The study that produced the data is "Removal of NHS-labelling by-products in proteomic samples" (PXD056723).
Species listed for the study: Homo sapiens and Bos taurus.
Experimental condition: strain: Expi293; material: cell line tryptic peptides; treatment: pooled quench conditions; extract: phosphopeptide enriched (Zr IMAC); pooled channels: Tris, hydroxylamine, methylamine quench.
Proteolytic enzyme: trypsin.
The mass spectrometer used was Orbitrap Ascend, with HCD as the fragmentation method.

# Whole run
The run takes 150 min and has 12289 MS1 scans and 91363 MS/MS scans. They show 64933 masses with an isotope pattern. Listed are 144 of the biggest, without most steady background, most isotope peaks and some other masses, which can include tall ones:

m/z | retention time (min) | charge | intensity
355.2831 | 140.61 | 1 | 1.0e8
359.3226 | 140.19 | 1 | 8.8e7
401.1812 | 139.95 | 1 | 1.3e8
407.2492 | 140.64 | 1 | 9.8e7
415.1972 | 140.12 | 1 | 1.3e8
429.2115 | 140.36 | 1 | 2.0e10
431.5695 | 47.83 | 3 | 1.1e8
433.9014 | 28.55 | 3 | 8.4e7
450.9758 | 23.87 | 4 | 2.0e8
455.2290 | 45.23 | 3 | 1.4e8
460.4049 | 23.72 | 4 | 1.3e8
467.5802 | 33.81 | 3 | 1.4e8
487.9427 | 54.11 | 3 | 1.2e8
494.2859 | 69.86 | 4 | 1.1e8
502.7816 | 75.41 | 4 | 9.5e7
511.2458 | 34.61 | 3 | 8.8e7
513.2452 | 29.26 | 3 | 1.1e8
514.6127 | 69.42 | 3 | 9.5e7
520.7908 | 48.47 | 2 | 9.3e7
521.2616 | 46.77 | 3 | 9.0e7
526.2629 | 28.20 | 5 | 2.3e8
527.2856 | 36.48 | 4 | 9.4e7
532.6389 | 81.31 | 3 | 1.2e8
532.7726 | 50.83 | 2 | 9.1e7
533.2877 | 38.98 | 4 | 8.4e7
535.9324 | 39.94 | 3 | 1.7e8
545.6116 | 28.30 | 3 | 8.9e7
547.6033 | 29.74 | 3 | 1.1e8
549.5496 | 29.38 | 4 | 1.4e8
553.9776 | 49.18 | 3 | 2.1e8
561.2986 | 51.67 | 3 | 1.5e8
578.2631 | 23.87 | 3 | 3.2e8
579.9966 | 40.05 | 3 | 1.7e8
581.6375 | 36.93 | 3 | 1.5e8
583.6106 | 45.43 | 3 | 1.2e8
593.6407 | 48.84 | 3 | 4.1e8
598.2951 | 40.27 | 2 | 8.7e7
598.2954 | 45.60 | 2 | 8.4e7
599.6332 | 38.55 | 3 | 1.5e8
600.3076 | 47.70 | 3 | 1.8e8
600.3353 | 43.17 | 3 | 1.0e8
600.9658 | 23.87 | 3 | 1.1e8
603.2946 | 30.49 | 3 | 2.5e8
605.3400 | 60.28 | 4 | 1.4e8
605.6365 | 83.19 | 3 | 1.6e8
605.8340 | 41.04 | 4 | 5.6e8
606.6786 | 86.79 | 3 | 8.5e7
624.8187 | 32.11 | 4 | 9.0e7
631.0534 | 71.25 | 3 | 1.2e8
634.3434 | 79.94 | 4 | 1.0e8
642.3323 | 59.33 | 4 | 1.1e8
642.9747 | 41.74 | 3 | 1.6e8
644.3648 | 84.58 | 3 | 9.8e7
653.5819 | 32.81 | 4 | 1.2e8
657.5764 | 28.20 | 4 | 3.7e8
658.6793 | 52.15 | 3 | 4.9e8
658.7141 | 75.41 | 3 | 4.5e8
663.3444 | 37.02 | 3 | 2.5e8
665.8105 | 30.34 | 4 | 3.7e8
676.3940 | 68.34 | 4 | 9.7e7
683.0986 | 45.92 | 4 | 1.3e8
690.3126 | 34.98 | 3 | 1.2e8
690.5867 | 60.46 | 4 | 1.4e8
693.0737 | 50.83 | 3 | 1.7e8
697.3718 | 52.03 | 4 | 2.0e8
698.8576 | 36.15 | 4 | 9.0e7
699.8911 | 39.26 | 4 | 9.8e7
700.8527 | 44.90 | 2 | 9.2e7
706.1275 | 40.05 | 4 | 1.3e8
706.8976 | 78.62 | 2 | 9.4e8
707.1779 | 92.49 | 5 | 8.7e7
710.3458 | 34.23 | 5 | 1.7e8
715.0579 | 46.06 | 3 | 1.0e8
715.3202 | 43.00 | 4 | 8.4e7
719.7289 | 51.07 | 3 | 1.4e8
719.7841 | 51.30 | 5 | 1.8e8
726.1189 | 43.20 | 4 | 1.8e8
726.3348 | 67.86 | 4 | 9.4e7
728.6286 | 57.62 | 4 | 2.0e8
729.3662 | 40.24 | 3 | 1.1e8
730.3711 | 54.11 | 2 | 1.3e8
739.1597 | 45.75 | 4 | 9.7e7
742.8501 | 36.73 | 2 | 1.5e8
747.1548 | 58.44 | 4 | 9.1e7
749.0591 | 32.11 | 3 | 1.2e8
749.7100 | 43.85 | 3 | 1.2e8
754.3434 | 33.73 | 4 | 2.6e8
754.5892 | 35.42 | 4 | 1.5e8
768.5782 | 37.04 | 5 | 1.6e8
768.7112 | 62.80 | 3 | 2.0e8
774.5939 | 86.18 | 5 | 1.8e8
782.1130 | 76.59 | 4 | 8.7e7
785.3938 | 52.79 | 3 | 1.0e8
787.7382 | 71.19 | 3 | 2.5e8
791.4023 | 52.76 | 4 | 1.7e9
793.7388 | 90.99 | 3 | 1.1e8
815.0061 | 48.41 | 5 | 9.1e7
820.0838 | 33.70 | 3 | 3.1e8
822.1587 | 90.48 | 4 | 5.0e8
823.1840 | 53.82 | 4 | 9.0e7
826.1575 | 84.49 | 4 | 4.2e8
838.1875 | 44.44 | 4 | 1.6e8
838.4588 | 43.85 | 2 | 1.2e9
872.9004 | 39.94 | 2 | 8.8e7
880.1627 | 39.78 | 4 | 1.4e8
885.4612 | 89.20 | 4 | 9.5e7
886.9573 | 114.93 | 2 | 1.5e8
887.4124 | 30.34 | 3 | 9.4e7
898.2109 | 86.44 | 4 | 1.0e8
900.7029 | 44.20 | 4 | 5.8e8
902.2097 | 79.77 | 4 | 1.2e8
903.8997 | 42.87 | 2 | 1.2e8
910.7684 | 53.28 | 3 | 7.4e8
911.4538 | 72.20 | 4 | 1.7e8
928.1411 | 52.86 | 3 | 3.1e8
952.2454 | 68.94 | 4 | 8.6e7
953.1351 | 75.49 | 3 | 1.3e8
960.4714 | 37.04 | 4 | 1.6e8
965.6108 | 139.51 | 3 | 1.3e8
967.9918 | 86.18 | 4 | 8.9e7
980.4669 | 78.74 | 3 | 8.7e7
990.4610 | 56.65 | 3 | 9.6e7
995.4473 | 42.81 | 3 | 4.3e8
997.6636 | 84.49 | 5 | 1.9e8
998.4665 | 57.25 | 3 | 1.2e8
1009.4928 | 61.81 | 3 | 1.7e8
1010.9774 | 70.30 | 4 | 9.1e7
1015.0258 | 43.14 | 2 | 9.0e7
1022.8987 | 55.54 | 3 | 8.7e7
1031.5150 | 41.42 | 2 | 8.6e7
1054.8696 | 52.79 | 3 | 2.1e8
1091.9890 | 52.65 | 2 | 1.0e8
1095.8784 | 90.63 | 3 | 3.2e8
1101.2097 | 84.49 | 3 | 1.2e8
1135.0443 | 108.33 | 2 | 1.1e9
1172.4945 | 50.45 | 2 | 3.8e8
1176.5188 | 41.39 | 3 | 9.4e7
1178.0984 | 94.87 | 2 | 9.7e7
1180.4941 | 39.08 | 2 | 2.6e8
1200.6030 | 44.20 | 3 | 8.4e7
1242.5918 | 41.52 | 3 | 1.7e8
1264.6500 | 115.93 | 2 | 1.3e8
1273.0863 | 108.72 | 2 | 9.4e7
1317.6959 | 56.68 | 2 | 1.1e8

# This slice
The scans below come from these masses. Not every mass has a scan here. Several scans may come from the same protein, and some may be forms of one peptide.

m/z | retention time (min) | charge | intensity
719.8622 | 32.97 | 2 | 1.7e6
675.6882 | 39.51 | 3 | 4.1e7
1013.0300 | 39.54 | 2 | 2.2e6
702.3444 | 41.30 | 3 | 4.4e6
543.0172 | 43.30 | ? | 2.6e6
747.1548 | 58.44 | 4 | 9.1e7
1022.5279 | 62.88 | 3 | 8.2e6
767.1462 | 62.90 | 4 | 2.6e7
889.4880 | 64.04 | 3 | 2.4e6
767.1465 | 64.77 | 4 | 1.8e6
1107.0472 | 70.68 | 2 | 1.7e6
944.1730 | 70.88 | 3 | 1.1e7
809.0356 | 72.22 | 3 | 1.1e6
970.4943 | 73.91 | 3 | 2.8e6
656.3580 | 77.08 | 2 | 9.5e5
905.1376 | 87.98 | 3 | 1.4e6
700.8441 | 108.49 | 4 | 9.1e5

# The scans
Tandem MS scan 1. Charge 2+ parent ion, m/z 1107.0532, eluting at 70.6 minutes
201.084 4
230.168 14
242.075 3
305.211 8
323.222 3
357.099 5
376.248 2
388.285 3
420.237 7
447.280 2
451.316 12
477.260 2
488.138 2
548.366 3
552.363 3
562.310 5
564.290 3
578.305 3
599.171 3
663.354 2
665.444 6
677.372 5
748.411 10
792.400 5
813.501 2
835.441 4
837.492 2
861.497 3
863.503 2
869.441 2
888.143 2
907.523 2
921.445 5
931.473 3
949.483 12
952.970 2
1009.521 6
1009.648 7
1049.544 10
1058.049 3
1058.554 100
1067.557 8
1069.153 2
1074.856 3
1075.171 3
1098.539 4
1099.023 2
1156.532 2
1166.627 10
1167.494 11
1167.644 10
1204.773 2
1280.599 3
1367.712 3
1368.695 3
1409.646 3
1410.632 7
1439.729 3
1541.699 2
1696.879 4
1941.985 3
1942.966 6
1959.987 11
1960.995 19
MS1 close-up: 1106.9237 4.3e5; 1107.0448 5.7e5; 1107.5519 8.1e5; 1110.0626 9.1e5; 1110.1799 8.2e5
Proposed peptides:
1) [TMTpro]-DGSLASNPYS[Phospho]GDLTK[TMTpro] [very high]
Protein: Ubiquitin-associated protein 2-like (UBAP2L, Q14157)
Fragment ions:
451.32  y1
949.48  b7
1166.63  y8-98
748.41  b5
305.21  tag ion
420.24  b1
665.44  y3
677.37  b4
1098.54  precursor-17(2+)
835.44  b6
564.29  b3
1367.71  y10-98
931.47  b7-18
552.36  y2
1058.05  precursor-98(2+)
837.49  y5
477.26  b2

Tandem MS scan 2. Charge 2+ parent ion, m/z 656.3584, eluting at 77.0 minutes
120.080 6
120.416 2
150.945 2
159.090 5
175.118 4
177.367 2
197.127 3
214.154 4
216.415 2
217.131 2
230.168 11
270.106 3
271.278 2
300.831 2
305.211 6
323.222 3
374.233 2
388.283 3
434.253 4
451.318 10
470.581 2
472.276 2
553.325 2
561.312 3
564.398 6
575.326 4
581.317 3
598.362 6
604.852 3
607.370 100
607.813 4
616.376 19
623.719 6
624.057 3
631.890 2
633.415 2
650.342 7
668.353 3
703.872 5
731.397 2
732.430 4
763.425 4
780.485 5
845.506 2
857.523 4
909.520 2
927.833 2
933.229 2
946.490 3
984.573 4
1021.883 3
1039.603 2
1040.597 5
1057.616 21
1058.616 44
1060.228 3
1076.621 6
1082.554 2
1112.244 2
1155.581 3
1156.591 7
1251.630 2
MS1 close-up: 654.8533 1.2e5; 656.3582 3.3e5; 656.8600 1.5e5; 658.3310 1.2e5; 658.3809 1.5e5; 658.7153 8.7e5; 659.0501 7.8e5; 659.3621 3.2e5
Proposed peptides:
1) [TMTpro]-EFDSQILR [low]
Protein: Isoform 2 of Janus kinase and microtubule-interacting protein 1 (JAKMIP1, Q96N16-2) (or a close relative), if the peptide is right
Fragment ions:
616.38  y5
305.21  tag ion
120.08  Imm-F
598.36  y5-18
434.25  b1
175.12  y1
668.35  a3
581.32  b2
731.40  y6
553.33  a2

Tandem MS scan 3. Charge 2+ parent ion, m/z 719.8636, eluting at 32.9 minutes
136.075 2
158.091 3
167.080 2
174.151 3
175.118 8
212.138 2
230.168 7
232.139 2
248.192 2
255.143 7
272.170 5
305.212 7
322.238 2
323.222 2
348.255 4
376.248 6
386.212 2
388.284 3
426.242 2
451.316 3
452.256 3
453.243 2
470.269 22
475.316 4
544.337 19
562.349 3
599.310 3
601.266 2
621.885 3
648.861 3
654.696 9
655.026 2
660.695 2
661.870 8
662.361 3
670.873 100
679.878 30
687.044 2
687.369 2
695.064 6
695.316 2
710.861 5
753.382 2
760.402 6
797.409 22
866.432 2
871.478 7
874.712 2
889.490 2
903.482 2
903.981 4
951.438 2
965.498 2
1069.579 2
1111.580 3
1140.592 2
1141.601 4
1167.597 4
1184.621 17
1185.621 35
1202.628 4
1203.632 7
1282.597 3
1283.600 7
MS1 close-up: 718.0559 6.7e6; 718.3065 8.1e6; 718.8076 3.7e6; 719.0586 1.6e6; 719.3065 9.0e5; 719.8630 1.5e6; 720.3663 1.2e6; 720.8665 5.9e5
Proposed peptides:
1) [TMTpro]-AVS[Phospho]PTEPTPR [very high]
Protein: GATOR2 complex protein WDR59 (WDR59, Q6PJI9)
Fragment ions:
670.87  precursor-98(2+)
797.41  y7
470.27  y4
544.34  b3-98
175.12  y1
871.48  b6-98
255.14  y2-17
305.21  tag ion
376.25  b1
710.86  precursor-18(2+)
272.17  y2
475.32  b2
348.26  a1
158.09  y1-17
599.31  y5
452.26  y4-18
965.50  y9-98
866.43  y8-98
1069.58  b8-98
951.44  b6-18
453.24  y4-17

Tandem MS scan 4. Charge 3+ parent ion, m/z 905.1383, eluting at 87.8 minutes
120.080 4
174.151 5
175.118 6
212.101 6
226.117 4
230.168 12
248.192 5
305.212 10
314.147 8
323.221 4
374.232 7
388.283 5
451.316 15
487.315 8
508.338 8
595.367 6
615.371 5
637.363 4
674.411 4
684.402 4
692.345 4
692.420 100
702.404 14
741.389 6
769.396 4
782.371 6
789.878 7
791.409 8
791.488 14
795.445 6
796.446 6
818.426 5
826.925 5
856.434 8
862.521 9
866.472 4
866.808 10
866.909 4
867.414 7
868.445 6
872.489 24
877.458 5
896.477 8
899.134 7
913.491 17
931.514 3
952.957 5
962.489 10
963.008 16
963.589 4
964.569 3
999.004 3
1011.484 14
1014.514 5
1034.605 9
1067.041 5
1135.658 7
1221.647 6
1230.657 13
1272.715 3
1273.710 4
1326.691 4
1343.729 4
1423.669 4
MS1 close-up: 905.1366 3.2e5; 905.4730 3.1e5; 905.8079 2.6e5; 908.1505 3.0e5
Proposed peptides:
1) [TMTpro]-S[Phospho]IGASPNPFSVHTATAVPSGK[TMTpro] [very high]
Protein: DNA polymerase alpha catalytic subunit (POLA1, P09884)
Fragment ions:
692.42  y4
872.49  precursor-98(3+)
913.49  b7-98
451.32  y1
1011.48  b7
702.40  b5-98
791.49  y5
305.21  tag ion
1034.61  y8
862.52  y6
508.34  y2
791.41  b13-98(2+)
487.32  b2-98
867.41  b14-17(2+)
1135.66  y9
899.13  precursor-18(3+)
789.88  b12(2+)
782.37  b5-18
595.37  y3
212.10  int(PN)
952.96  b16-18(2+)
826.93  b14-98(2+)
615.37  b4-98
877.46  b15-98(2+)
866.91  b14-18(2+)
1343.73  b11-98
1273.71  y10 M+1
674.41  y4-18
1423.67  b11-18
120.08  Imm-F
1272.72  y10

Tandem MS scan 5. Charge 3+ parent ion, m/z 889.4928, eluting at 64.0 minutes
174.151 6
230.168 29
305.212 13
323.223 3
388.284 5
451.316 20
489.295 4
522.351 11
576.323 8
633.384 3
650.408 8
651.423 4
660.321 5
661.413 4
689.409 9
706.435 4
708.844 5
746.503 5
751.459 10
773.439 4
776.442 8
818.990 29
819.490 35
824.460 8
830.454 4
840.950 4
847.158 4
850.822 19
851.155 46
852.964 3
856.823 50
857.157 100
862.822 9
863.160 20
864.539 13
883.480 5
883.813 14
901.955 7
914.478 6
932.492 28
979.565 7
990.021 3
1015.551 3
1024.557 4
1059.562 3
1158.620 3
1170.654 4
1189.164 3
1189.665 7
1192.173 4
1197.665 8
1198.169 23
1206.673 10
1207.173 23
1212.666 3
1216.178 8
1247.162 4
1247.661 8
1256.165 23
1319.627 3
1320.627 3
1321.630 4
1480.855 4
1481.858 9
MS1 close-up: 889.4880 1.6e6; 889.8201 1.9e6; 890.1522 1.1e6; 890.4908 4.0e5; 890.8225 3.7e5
Proposed peptides:
1) [TMTpro]-PSSISSS[Phospho]PQK[TMTpro]DLTQAK[TMTpro] [moderate]
2) [TMTpro]-PSSISS[Phospho]SPQK[TMTpro]DLTQAK[TMTpro] [very low]
Protein: Ubiquitin-associated protein 2-like (UBAP2L, Q14157)
Fragment ions under the best match:
857.16  precursor-98(3+) M+1
856.82  precursor-98(3+)
819.49  y9(2+) M+1
818.99  y9(2+)
932.49  b7-98
451.32  y1
883.81  precursor-17(3+)
864.54  y5
305.21  tag ion
522.35  y2
751.46  y4
689.41  b4
650.41  y3
776.44  b5
576.32  b3
901.96  b11(2+)
979.57  y6
883.48  precursor-18(3+)
706.44  y7(2+)
489.30  b2
661.41  a4
773.44  int(PQK[TMTpro]D)
852.96  b11-98(2+)
633.38  y3-17

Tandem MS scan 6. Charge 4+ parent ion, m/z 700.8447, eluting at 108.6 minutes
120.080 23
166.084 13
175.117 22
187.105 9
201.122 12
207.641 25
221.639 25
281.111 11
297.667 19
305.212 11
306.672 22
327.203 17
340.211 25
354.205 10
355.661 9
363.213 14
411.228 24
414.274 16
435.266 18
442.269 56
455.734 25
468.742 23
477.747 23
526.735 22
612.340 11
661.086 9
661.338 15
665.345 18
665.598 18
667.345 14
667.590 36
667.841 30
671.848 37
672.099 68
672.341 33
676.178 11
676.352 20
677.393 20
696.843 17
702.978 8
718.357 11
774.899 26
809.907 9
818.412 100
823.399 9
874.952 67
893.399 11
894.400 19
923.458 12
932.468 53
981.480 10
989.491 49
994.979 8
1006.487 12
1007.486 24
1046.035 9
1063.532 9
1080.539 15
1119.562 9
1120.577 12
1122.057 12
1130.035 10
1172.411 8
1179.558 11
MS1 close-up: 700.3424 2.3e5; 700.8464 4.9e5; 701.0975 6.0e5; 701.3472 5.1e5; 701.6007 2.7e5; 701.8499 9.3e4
Proposed peptides:
1) [TMTpro]-HTS[Phospho]LNDLSLTRDEQEIEFLR [high]
2) [TMTpro]-HT[Phospho]SLNDLSLTRDEQEIEFLR [very low]
Protein: Isoform 2 of Janus kinase and microtubule-interacting protein 1 (JAKMIP1, Q96N16-2) (or a close relative)
Fragment ions under the best match:
818.41  y13(2+)
874.95  y14(2+)
442.27  b1
932.47  y15(2+)
989.49  y16(2+)
667.84  y10(2+)
774.90  y12(2+)
221.64  b1(2+)
120.08  Imm-F
477.75  b6-98(2+)
306.67  b3-98(2+)
526.74  b6(2+)
175.12  y1
676.35  precursor-98(4+)
677.39  y5
435.27  y3
414.27  a1
1080.54  y18-98(2+)
363.21  b4-98(2+)
201.12  int(LS)
923.46  y15-18(2+)
305.21  tag ion
718.36  y11(2+)
612.34  b3-98
1063.53  y8
1046.04  y17(2+)
809.91  y13-17(2+)
823.40  b4
355.66  b3(2+)

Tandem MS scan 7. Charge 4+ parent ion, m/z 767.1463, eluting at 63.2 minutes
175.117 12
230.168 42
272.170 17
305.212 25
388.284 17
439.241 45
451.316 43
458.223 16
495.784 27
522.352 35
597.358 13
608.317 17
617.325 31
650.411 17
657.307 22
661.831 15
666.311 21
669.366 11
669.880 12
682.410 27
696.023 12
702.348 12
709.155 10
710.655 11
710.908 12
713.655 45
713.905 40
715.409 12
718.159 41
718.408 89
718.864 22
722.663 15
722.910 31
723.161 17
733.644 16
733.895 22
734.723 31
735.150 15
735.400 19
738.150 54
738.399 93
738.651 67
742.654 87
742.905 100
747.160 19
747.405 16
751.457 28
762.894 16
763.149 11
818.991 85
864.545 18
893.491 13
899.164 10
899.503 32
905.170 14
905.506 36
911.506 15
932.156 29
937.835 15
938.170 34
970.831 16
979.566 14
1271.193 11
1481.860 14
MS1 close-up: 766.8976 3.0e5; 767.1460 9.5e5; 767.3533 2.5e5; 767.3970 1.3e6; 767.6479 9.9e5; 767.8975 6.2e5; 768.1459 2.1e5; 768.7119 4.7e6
Proposed peptides:
1) [TMTpro]-RYPSS[Phospho]ISSS[Phospho]PQK[TMTpro]DLTQAK[TMTpro] [low]
2) [TMTpro]-RYPS[Phospho]SISSS[Phospho]PQK[TMTpro]DLTQAK[TMTpro] [very low]
3) [TMTpro]-RYPSS[Phospho]IS[Phospho]SSPQK[TMTpro]DLTQAK[TMTpro] [very low]
4) [TMTpro]-RYPSS[Phospho]ISS[Phospho]SPQK[TMTpro]DLTQAK[TMTpro] [very low]
Protein: Ubiquitin-associated protein 2-like (UBAP2L, Q14157)
Fragment ions under the best match:
742.91  precursor-98(4+) M+1
742.65  precursor-98(4+)
818.99  y9(2+)
439.24  b5-98(2+)
451.32  y1
522.35  y2
751.46  y4
495.78  b6-98(2+)
305.21  tag ion
666.31  b9-98(2+)
864.55  y5
650.41  y3
458.22  int(DLTQ)
762.89  precursor-17(4+)
979.57  y6
893.49  y10-18(2+)
763.15  precursor-17(4+) M+1

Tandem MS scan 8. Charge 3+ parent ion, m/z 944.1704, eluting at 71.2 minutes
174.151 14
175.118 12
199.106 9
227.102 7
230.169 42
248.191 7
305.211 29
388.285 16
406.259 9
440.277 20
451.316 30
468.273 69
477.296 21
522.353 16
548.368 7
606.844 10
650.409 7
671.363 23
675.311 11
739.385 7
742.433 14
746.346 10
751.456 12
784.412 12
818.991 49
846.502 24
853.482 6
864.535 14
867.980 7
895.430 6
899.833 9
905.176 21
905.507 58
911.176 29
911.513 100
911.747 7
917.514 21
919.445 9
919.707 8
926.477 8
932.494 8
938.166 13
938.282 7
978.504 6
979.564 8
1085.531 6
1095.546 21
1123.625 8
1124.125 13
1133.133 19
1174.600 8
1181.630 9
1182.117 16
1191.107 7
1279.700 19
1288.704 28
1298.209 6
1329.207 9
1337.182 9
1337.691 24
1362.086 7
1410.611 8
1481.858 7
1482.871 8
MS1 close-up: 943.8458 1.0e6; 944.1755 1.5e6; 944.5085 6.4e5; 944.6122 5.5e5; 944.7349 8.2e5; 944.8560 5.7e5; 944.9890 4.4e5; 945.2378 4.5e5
Proposed peptides:
1) [TMTpro]-YPSSISSS[Phospho]PQK[TMTpro]DLTQAK[TMTpro] picked at isotope +1 [low]
2) [TMTpro]-YPSSIS[Phospho]SSPQK[TMTpro]DLTQAK[TMTpro] picked at isotope +1 [very low]
3) [TMTpro]-YPSSISS[Phospho]SPQK[TMTpro]DLTQAK[TMTpro] picked at isotope +1 [very low]
Protein: Ubiquitin-associated protein 2-like (UBAP2L, Q14157)
Fragment ions under the best match:
911.51  precursor-98(3+) M+1
468.27  b1
818.99  y9(2+)
451.32  y1
305.21  tag ion
911.18  precursor-98(3+)
1095.55  b8-98
440.28  a1
522.35  y2
864.54  y5
938.17  precursor-17(3+)
751.46  y4
979.56  y6
739.39  b4
650.41  y3

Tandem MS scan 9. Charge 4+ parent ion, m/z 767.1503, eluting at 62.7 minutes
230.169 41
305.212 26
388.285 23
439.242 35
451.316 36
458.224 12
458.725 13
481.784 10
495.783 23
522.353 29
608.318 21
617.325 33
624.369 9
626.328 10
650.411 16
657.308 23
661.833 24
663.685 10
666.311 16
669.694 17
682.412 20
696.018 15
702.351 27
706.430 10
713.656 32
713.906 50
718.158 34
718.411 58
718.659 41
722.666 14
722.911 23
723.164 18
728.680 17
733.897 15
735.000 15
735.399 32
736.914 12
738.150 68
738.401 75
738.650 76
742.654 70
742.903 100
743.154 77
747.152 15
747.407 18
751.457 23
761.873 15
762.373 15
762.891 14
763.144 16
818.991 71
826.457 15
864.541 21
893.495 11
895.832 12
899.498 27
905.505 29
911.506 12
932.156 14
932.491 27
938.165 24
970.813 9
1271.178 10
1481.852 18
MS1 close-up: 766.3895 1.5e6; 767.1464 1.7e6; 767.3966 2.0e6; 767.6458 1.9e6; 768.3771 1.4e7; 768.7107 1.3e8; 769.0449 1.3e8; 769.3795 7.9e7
Proposed peptides:
1) [TMTpro]-RYPSS[Phospho]ISSS[Phospho]PQK[TMTpro]DLTQAK[TMTpro] [low]
2) [TMTpro]-RYPS[Phospho]SISSS[Phospho]PQK[TMTpro]DLTQAK[TMTpro] [very low]
3) [TMTpro]-RYPSS[Phospho]ISS[Phospho]SPQK[TMTpro]DLTQAK[TMTpro] [very low]
4) [TMTpro]-RYPSS[Phospho]IS[Phospho]SSPQK[TMTpro]DLTQAK[TMTpro] [very low]
Protein: Ubiquitin-associated protein 2-like (UBAP2L, Q14157)
Fragment ions under the best match:
742.90  precursor-98(4+) M+1
743.15  precursor-98(4+) M+2
818.99  y9(2+)
742.65  precursor-98(4+)
451.32  y1
439.24  b5-98(2+)
522.35  y2
305.21  tag ion
495.78  b6-98(2+)
751.46  y4
864.54  y5
666.31  b9-98(2+)
650.41  y3
763.14  precursor-17(4+) M+1
762.89  precursor-17(4+)
458.22  int(DLTQ)
706.43  y7(2+)
624.37  b2

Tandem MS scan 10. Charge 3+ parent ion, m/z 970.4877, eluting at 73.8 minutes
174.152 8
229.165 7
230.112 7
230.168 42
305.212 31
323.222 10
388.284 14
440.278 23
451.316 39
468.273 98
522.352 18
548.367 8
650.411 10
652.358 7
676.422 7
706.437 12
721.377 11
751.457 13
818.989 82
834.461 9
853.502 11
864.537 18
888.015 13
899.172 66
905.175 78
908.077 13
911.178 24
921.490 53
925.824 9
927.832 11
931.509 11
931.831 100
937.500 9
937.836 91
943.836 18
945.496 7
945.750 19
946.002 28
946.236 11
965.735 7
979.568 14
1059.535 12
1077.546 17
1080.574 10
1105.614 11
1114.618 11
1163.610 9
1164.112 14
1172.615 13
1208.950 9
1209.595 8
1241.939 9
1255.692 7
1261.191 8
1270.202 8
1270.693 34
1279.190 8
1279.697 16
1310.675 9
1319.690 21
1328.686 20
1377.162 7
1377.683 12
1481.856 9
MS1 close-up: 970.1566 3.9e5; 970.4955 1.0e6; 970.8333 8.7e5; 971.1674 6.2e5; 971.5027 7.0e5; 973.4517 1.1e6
Proposed peptides:
1) [TMTpro]-YPSSIS[Phospho]SS[Phospho]PQK[TMTpro]DLTQAK[TMTpro] [low]
2) [TMTpro]-YPSS[Phospho]ISSS[Phospho]PQK[TMTpro]DLTQAK[TMTpro] [low]
Protein: Ubiquitin-associated protein 2-like (UBAP2L, Q14157)
Fragment ions under the best match:
468.27  b1
937.84  precursor-98(3+)
818.99  y9(2+)
921.49  b6-98
451.32  y1
305.21  tag ion
946.00  y11(2+)
440.28  a1
864.54  y5
522.35  y2
979.57  y6
751.46  y4
1172.62  y16-98(2+)
706.44  y7(2+)
721.38  b4-18
853.50  y10-98(2+)
1080.57  y14-98(2+)
650.41  y3
834.46  b5-18
937.50  y11-17(2+)
652.36  b3
230.11  int(TQ)

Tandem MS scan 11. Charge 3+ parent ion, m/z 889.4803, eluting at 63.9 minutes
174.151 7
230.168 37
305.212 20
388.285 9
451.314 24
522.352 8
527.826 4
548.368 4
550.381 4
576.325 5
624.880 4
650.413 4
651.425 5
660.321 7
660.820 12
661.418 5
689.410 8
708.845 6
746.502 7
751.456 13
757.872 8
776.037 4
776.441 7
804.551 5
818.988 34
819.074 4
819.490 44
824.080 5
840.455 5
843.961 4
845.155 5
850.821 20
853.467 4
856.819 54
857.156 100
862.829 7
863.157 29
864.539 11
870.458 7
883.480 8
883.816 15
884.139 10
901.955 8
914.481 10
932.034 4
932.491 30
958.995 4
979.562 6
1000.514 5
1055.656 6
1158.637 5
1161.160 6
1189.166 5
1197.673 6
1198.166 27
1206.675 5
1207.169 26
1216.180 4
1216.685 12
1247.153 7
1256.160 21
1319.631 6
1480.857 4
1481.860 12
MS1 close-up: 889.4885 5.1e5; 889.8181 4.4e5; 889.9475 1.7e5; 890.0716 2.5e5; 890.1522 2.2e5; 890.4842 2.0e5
Proposed peptides:
1) [TMTpro]-PSSISSS[Phospho]PQK[TMTpro]DLTQAK[TMTpro] [moderate]
2) [TMTpro]-PSSISS[Phospho]SPQK[TMTpro]DLTQAK[TMTpro] [very low]
Protein: Ubiquitin-associated protein 2-like (UBAP2L, Q14157)
Fragment ions under the best match:
857.16  precursor-98(3+) M+1
856.82  precursor-98(3+)
819.49  y9(2+) M+1
818.99  y9(2+)
932.49  b7-98
451.31  y1
305.21  tag ion
883.82  precursor-17(3+)
751.46  y4
864.54  y5
901.96  b11(2+)
883.48  precursor-18(3+)
522.35  y2
689.41  b4
776.44  b5
979.56  y6
1000.51  b13-17(2+)
576.33  b3
661.42  a4
650.41  y3

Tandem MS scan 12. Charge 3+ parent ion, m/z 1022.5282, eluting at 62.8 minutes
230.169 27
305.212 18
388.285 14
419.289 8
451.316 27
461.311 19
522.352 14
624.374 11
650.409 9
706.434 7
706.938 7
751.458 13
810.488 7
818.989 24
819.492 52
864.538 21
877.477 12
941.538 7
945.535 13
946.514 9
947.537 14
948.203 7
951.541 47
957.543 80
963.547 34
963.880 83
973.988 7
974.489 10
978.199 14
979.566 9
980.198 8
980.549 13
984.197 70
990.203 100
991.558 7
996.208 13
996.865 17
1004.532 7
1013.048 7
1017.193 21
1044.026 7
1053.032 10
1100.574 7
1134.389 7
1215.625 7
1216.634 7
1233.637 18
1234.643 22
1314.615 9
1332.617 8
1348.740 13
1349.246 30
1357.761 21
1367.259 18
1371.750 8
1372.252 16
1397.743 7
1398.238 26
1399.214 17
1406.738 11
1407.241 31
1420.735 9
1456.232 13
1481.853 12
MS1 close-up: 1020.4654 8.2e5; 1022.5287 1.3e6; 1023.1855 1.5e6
Proposed peptides:
1) [TMTpro]-RYPSSISS[Phospho]S[Phospho]PQK[TMTpro]DLTQAK[TMTpro] [very low]
2) [TMTpro]-RYPSS[Phospho]ISSS[Phospho]PQK[TMTpro]DLTQAK[TMTpro] [very low]
3) [TMTpro]-RYPSSIS[Phospho]SS[Phospho]PQK[TMTpro]DLTQAK[TMTpro] [very low]
4) [TMTpro]-RYPS[Phospho]SISSS[Phospho]PQK[TMTpro]DLTQAK[TMTpro] [very low]
Protein: Ubiquitin-associated protein 2-like (UBAP2L, Q14157), if the peptide is right
Fragment ions under the best match:
451.32  y1
818.99  y9(2+)
864.54  y5
461.31  b1
305.21  tag ion
522.35  y2
751.46  y4
877.48  b5-18
624.37  b2
979.57  y6
650.41  y3
706.94  y7(2+) M+1
706.43  y7(2+)

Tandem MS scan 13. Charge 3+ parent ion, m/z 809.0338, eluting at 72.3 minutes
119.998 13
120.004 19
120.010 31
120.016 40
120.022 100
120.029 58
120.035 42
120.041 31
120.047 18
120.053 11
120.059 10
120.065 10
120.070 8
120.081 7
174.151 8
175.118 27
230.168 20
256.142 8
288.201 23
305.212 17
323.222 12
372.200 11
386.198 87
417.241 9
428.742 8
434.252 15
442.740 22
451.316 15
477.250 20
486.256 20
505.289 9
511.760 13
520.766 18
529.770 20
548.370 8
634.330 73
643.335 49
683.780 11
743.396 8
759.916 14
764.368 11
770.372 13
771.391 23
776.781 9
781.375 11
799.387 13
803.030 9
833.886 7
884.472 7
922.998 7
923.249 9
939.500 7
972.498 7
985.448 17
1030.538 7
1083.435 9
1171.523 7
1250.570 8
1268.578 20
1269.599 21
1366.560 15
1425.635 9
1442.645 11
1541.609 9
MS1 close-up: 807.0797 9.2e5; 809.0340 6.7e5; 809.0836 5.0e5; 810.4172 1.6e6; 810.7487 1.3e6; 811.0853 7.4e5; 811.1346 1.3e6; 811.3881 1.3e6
Proposed peptides:
1) [TMTpro]-EAEHLSSPWGESS[Phospho]PEELR picked at isotope +1 [high]
2) [TMTpro]-EAEHLSSPWGES[Phospho]SPEELR picked at isotope +1 [very low]
Protein: GATOR2 complex protein WDR59 (WDR59, Q6PJI9)
Fragment ions under the best match:
386.20  b4(2+)
634.33  b3
643.34  y5
175.12  y1
288.20  y2
771.39  b4
442.74  b5(2+)
529.77  b7(2+)
477.25  b6-18(2+)
486.26  b6(2+)
1268.58  y11-98
520.77  b7-18(2+)
305.21  tag ion
985.45  y9-98
434.25  b1
1366.56  y11
799.39  y7-98
764.37  b11(2+)
683.78  y11(2+)
1442.65  y13-98
1083.44  y9
803.03  precursor-17(3+)
505.29  b2
417.24  y3
743.40  a4
884.47  b5
1171.52  y10-98

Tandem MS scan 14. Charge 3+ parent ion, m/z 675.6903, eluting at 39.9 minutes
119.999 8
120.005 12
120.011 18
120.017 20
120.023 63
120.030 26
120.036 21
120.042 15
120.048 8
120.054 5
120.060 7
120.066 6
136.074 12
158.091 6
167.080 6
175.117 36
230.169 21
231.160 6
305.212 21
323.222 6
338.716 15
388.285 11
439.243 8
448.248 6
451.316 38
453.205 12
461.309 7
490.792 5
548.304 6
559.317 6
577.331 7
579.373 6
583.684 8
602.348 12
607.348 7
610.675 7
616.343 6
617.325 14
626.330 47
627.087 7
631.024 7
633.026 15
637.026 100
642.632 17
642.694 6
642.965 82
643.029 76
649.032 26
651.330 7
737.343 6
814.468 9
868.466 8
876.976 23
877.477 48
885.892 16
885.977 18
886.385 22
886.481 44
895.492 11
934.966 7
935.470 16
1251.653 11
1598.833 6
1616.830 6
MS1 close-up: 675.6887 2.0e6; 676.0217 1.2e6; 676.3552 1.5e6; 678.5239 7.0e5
Proposed peptides:
1) [TMTpro]-RYPSSISSS[Phospho]PQK[TMTpro] [high]
2) [TMTpro]-RYPSSISS[Phospho]SPQK[TMTpro] [very low]
Protein: Ubiquitin-associated protein 2-like (UBAP2L, Q14157)
Fragment ions under the best match:
643.03  precursor-98(3+)
877.48  b5-18
626.33  b9-98(2+)
451.32  y1
305.21  tag ion
338.72  y3(2+)
136.07  Imm-Y
895.49  b5
1251.65  b9-98
439.24  b5-18(2+)
461.31  b1
607.35  b2-17
231.16  b1(2+)
548.30  b7(2+)
448.25  b5(2+)
579.37  y2

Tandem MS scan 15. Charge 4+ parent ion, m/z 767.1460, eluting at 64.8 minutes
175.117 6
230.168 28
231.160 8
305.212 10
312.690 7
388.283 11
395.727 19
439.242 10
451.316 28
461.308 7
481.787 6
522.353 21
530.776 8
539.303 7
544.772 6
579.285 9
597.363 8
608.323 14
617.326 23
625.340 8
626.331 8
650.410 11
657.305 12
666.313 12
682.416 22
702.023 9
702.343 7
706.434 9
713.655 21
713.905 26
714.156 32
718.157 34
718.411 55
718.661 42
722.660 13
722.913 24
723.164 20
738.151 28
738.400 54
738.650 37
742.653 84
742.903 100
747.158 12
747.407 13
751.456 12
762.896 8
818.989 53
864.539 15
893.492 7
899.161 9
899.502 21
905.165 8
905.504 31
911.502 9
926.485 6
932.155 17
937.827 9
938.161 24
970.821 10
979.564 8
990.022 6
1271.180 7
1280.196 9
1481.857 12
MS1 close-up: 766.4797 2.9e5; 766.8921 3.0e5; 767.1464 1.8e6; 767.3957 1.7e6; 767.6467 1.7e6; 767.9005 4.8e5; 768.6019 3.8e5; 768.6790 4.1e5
Relative to scan 14, the neutral mass is about 1040.51 Da heavier. Recurring here: that scan's b1, b1(2+) and y1.
Proposed peptides:
1) [TMTpro]-RYPS[Phospho]SISSS[Phospho]PQK[TMTpro]DLTQAK[TMTpro] [moderate]
2) [TMTpro]-RYPS[Phospho]SIS[Phospho]SSPQK[TMTpro]DLTQAK[TMTpro] [very low]
3) [TMTpro]-RYPS[Phospho]SISS[Phospho]SPQK[TMTpro]DLTQAK[TMTpro] [very low]
Protein: Ubiquitin-associated protein 2-like (UBAP2L, Q14157)
Fragment ions under the best match:
742.90  precursor-98(4+) M+1
742.65  precursor-98(4+)
818.99  y9(2+)
451.32  y1
522.35  y2
395.73  b4-98(2+)
864.54  y5
751.46  y4
666.31  b9-98(2+)
650.41  y3
305.21  tag ion
439.24  b5-98(2+)
579.29  b7-18(2+)
706.43  y7(2+)
762.90  precursor-17(4+)
979.56  y6
231.16  b1(2+)
539.30  b7-98(2+)
461.31  b1
312.69  b2(2+)
544.77  b6(2+)

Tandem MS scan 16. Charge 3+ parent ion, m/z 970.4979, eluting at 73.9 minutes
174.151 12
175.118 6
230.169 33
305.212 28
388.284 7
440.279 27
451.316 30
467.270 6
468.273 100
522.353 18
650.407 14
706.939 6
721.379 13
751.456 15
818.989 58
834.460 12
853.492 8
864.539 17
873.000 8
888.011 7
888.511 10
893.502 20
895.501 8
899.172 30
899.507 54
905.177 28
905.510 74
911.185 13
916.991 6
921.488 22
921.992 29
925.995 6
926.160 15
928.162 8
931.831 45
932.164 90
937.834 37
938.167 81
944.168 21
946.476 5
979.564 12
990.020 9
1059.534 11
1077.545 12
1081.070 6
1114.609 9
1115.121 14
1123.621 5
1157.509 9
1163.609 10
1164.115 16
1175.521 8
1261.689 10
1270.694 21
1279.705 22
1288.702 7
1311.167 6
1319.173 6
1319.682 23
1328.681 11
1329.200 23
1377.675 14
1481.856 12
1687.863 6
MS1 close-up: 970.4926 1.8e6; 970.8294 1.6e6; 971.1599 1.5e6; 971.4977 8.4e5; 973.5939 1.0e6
Proposed peptides:
1) [TMTpro]-YPSS[Phospho]ISSS[Phospho]PQK[TMTpro]DLTQAK[TMTpro] [low]
2) [TMTpro]-YPS[Phospho]SISSS[Phospho]PQK[TMTpro]DLTQAK[TMTpro] [very low]
3) [TMTpro]-YPSSIS[Phospho]SS[Phospho]PQK[TMTpro]DLTQAK[TMTpro] [very low]
4) [TMTpro]-YPSSISS[Phospho]S[Phospho]PQK[TMTpro]DLTQAK[TMTpro] [very low]
Protein: Ubiquitin-associated protein 2-like (UBAP2L, Q14157)
Fragment ions under the best match:
468.27  b1
938.17  precursor-98(3+) M+1
818.99  y9(2+)
937.83  precursor-98(3+)
451.32  y1
305.21  tag ion
440.28  a1
921.49  b6-98
522.35  y2
864.54  y5
751.46  y4
650.41  y3
721.38  b4-98
979.56  y6
834.46  b5-98
1175.52  b8-98

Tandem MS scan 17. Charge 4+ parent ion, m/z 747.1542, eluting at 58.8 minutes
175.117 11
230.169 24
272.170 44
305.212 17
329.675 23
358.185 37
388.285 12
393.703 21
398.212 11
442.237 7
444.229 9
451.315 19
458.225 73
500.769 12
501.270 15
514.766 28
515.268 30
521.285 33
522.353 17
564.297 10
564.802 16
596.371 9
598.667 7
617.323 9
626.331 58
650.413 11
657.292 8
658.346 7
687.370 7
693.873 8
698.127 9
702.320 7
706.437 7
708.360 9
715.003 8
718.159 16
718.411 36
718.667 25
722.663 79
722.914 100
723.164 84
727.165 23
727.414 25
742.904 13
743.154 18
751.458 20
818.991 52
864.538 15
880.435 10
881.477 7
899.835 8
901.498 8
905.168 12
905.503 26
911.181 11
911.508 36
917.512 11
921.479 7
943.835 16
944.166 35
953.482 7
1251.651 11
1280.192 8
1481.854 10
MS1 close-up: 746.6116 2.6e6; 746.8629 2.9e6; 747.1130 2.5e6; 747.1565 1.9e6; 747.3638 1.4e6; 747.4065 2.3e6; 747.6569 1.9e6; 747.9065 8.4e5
Proposed peptides:
1) [TMTpro]-RYPSSISSS[Phospho]PQK[TMTpro]DLTQAK[TMTpro] [low]
2) [TMTpro]-RYPSS[Phospho]ISSSPQK[TMTpro]DLTQAK[TMTpro] [very low]
3) [TMTpro]-RYPSSIS[Phospho]SSPQK[TMTpro]DLTQAK[TMTpro] [very low]
4) [TMTpro]-RYPS[Phospho]SISSSPQK[TMTpro]DLTQAK[TMTpro] [very low]
Protein: Ubiquitin-associated protein 2-like (UBAP2L, Q14157)
Fragment ions under the best match:
722.91  precursor-98(4+) M+1
723.16  precursor-98(4+) M+2
722.66  precursor-98(4+)
458.23  int(DLTQ)
626.33  b9-98(2+)
818.99  y9(2+)
751.46  y4
451.32  y1
743.15  precursor-17(4+) M+1
522.35  y2
305.21  tag ion
864.54  y5
742.90  precursor-17(4+)
1251.65  b9-98
650.41  y3
706.44  y7(2+)

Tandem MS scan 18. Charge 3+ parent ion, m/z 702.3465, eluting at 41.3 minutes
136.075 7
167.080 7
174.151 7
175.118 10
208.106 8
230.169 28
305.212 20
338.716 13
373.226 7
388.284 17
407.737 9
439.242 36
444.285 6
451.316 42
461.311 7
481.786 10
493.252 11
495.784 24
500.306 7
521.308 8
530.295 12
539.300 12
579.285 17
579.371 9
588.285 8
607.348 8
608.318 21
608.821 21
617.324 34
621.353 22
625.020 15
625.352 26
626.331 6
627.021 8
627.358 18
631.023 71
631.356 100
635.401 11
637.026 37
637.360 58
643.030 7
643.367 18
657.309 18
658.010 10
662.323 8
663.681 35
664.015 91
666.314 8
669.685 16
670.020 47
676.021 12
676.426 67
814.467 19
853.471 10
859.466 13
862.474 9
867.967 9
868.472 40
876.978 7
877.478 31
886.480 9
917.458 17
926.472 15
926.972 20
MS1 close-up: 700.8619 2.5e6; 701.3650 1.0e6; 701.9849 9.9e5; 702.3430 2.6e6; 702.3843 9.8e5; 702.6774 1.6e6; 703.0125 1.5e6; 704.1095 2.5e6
Against scan 14, this peptide measures about 79.97 Da heavier. Recurring here: scan 14's b1, y1, y2 and y3(2+). Shifted by that mass, divided by the ion's charge: that scan's b7(2+) to 588.29.
Proposed peptides:
1) [TMTpro]-RYPSS[Phospho]ISSS[Phospho]PQK[TMTpro] [high]
2) [TMTpro]-RYPS[Phospho]SISSS[Phospho]PQK[TMTpro] [very low]
Protein: Ubiquitin-associated protein 2-like (UBAP2L, Q14157)
Fragment ions under the best match:
676.43  y3
451.32  y1
439.24  b5-98(2+)
877.48  b5-98
495.78  b6-98(2+)
305.21  tag ion
579.29  b7-18(2+)
669.69  precursor-98(3+)
338.72  y3(2+)
539.30  b7-98(2+)
579.37  y2
666.31  b9-98(2+)
607.35  b2-17
588.29  b7(2+)
136.08  Imm-Y
461.31  b1
373.23  y4-98(2+)

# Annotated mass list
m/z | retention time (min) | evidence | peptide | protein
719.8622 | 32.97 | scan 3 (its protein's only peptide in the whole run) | [TMTpro]-AVS[Phospho]PTEPTPR | WDR59 (rests on one peptide)
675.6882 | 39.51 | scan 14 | [TMTpro]-RYPSSISSS[Phospho]PQK[TMTpro] (site uncertain) | UBAP2L
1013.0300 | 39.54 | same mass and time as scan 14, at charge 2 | [TMTpro]-RYPSSISSS[Phospho]PQK[TMTpro] (site uncertain) | UBAP2L
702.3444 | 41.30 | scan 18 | [TMTpro]-RYPSS[Phospho]ISSS[Phospho]PQK[TMTpro] (site uncertain) | UBAP2L
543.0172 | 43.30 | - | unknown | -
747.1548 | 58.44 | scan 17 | [TMTpro]-RYPSSISSS[Phospho]PQK[TMTpro]DLTQAK[TMTpro] (site uncertain) | UBAP2L
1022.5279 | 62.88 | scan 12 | [TMTpro]-RYPSSISS[Phospho]S[Phospho]PQK[TMTpro]DLTQAK[TMTpro] (only a guess) | UBAP2L, if the peptide is right
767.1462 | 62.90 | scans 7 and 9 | [TMTpro]-RYPSS[Phospho]ISSS[Phospho]PQK[TMTpro]DLTQAK[TMTpro] (site uncertain) | UBAP2L
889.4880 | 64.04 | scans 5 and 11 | [TMTpro]-PSSISSS[Phospho]PQK[TMTpro]DLTQAK[TMTpro] (site uncertain) | UBAP2L
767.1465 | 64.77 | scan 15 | [TMTpro]-RYPS[Phospho]SISSS[Phospho]PQK[TMTpro]DLTQAK[TMTpro] (site uncertain) | UBAP2L
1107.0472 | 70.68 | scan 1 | [TMTpro]-DGSLASNPYS[Phospho]GDLTK[TMTpro] | UBAP2L
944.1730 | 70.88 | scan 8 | [TMTpro]-YPSSISSS[Phospho]PQK[TMTpro]DLTQAK[TMTpro] picked at isotope +1 (site uncertain) | UBAP2L
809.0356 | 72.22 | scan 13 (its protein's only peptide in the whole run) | [TMTpro]-EAEHLSSPWGESS[Phospho]PEELR picked at isotope +1 (site uncertain) | WDR59 (rests on one peptide)
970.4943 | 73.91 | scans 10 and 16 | [TMTpro]-YPSSIS[Phospho]SS[Phospho]PQK[TMTpro]DLTQAK[TMTpro] (site uncertain) | UBAP2L
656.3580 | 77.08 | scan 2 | [TMTpro]-EFDSQILR (only a guess) | JAKMIP1 (or a close relative), if the peptide is right
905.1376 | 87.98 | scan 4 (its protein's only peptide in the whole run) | [TMTpro]-S[Phospho]IGASPNPFSVHTATAVPSGK[TMTpro] | POLA1 (rests on one peptide)
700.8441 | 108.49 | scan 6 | [TMTpro]-HTS[Phospho]LNDLSLTRDEQEIEFLR (site uncertain) | JAKMIP1 (or a close relative)

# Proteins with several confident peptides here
- Scans 1, 5, 7, 8, 9, 10, 11, 14, 15, 16, 17 and 18: 5 peptides of Ubiquitin-associated protein 2-like (UBAP2L, Q14157). These scans cover residues 601-618 and 850-864 of its 1087 residues. Scan 12 may belong here too.
- Scans 3 and 13: 2 peptides of GATOR2 complex protein WDR59 (WDR59, Q6PJI9). These scans cover residues 562-571 and 810-827 of its 974 residues.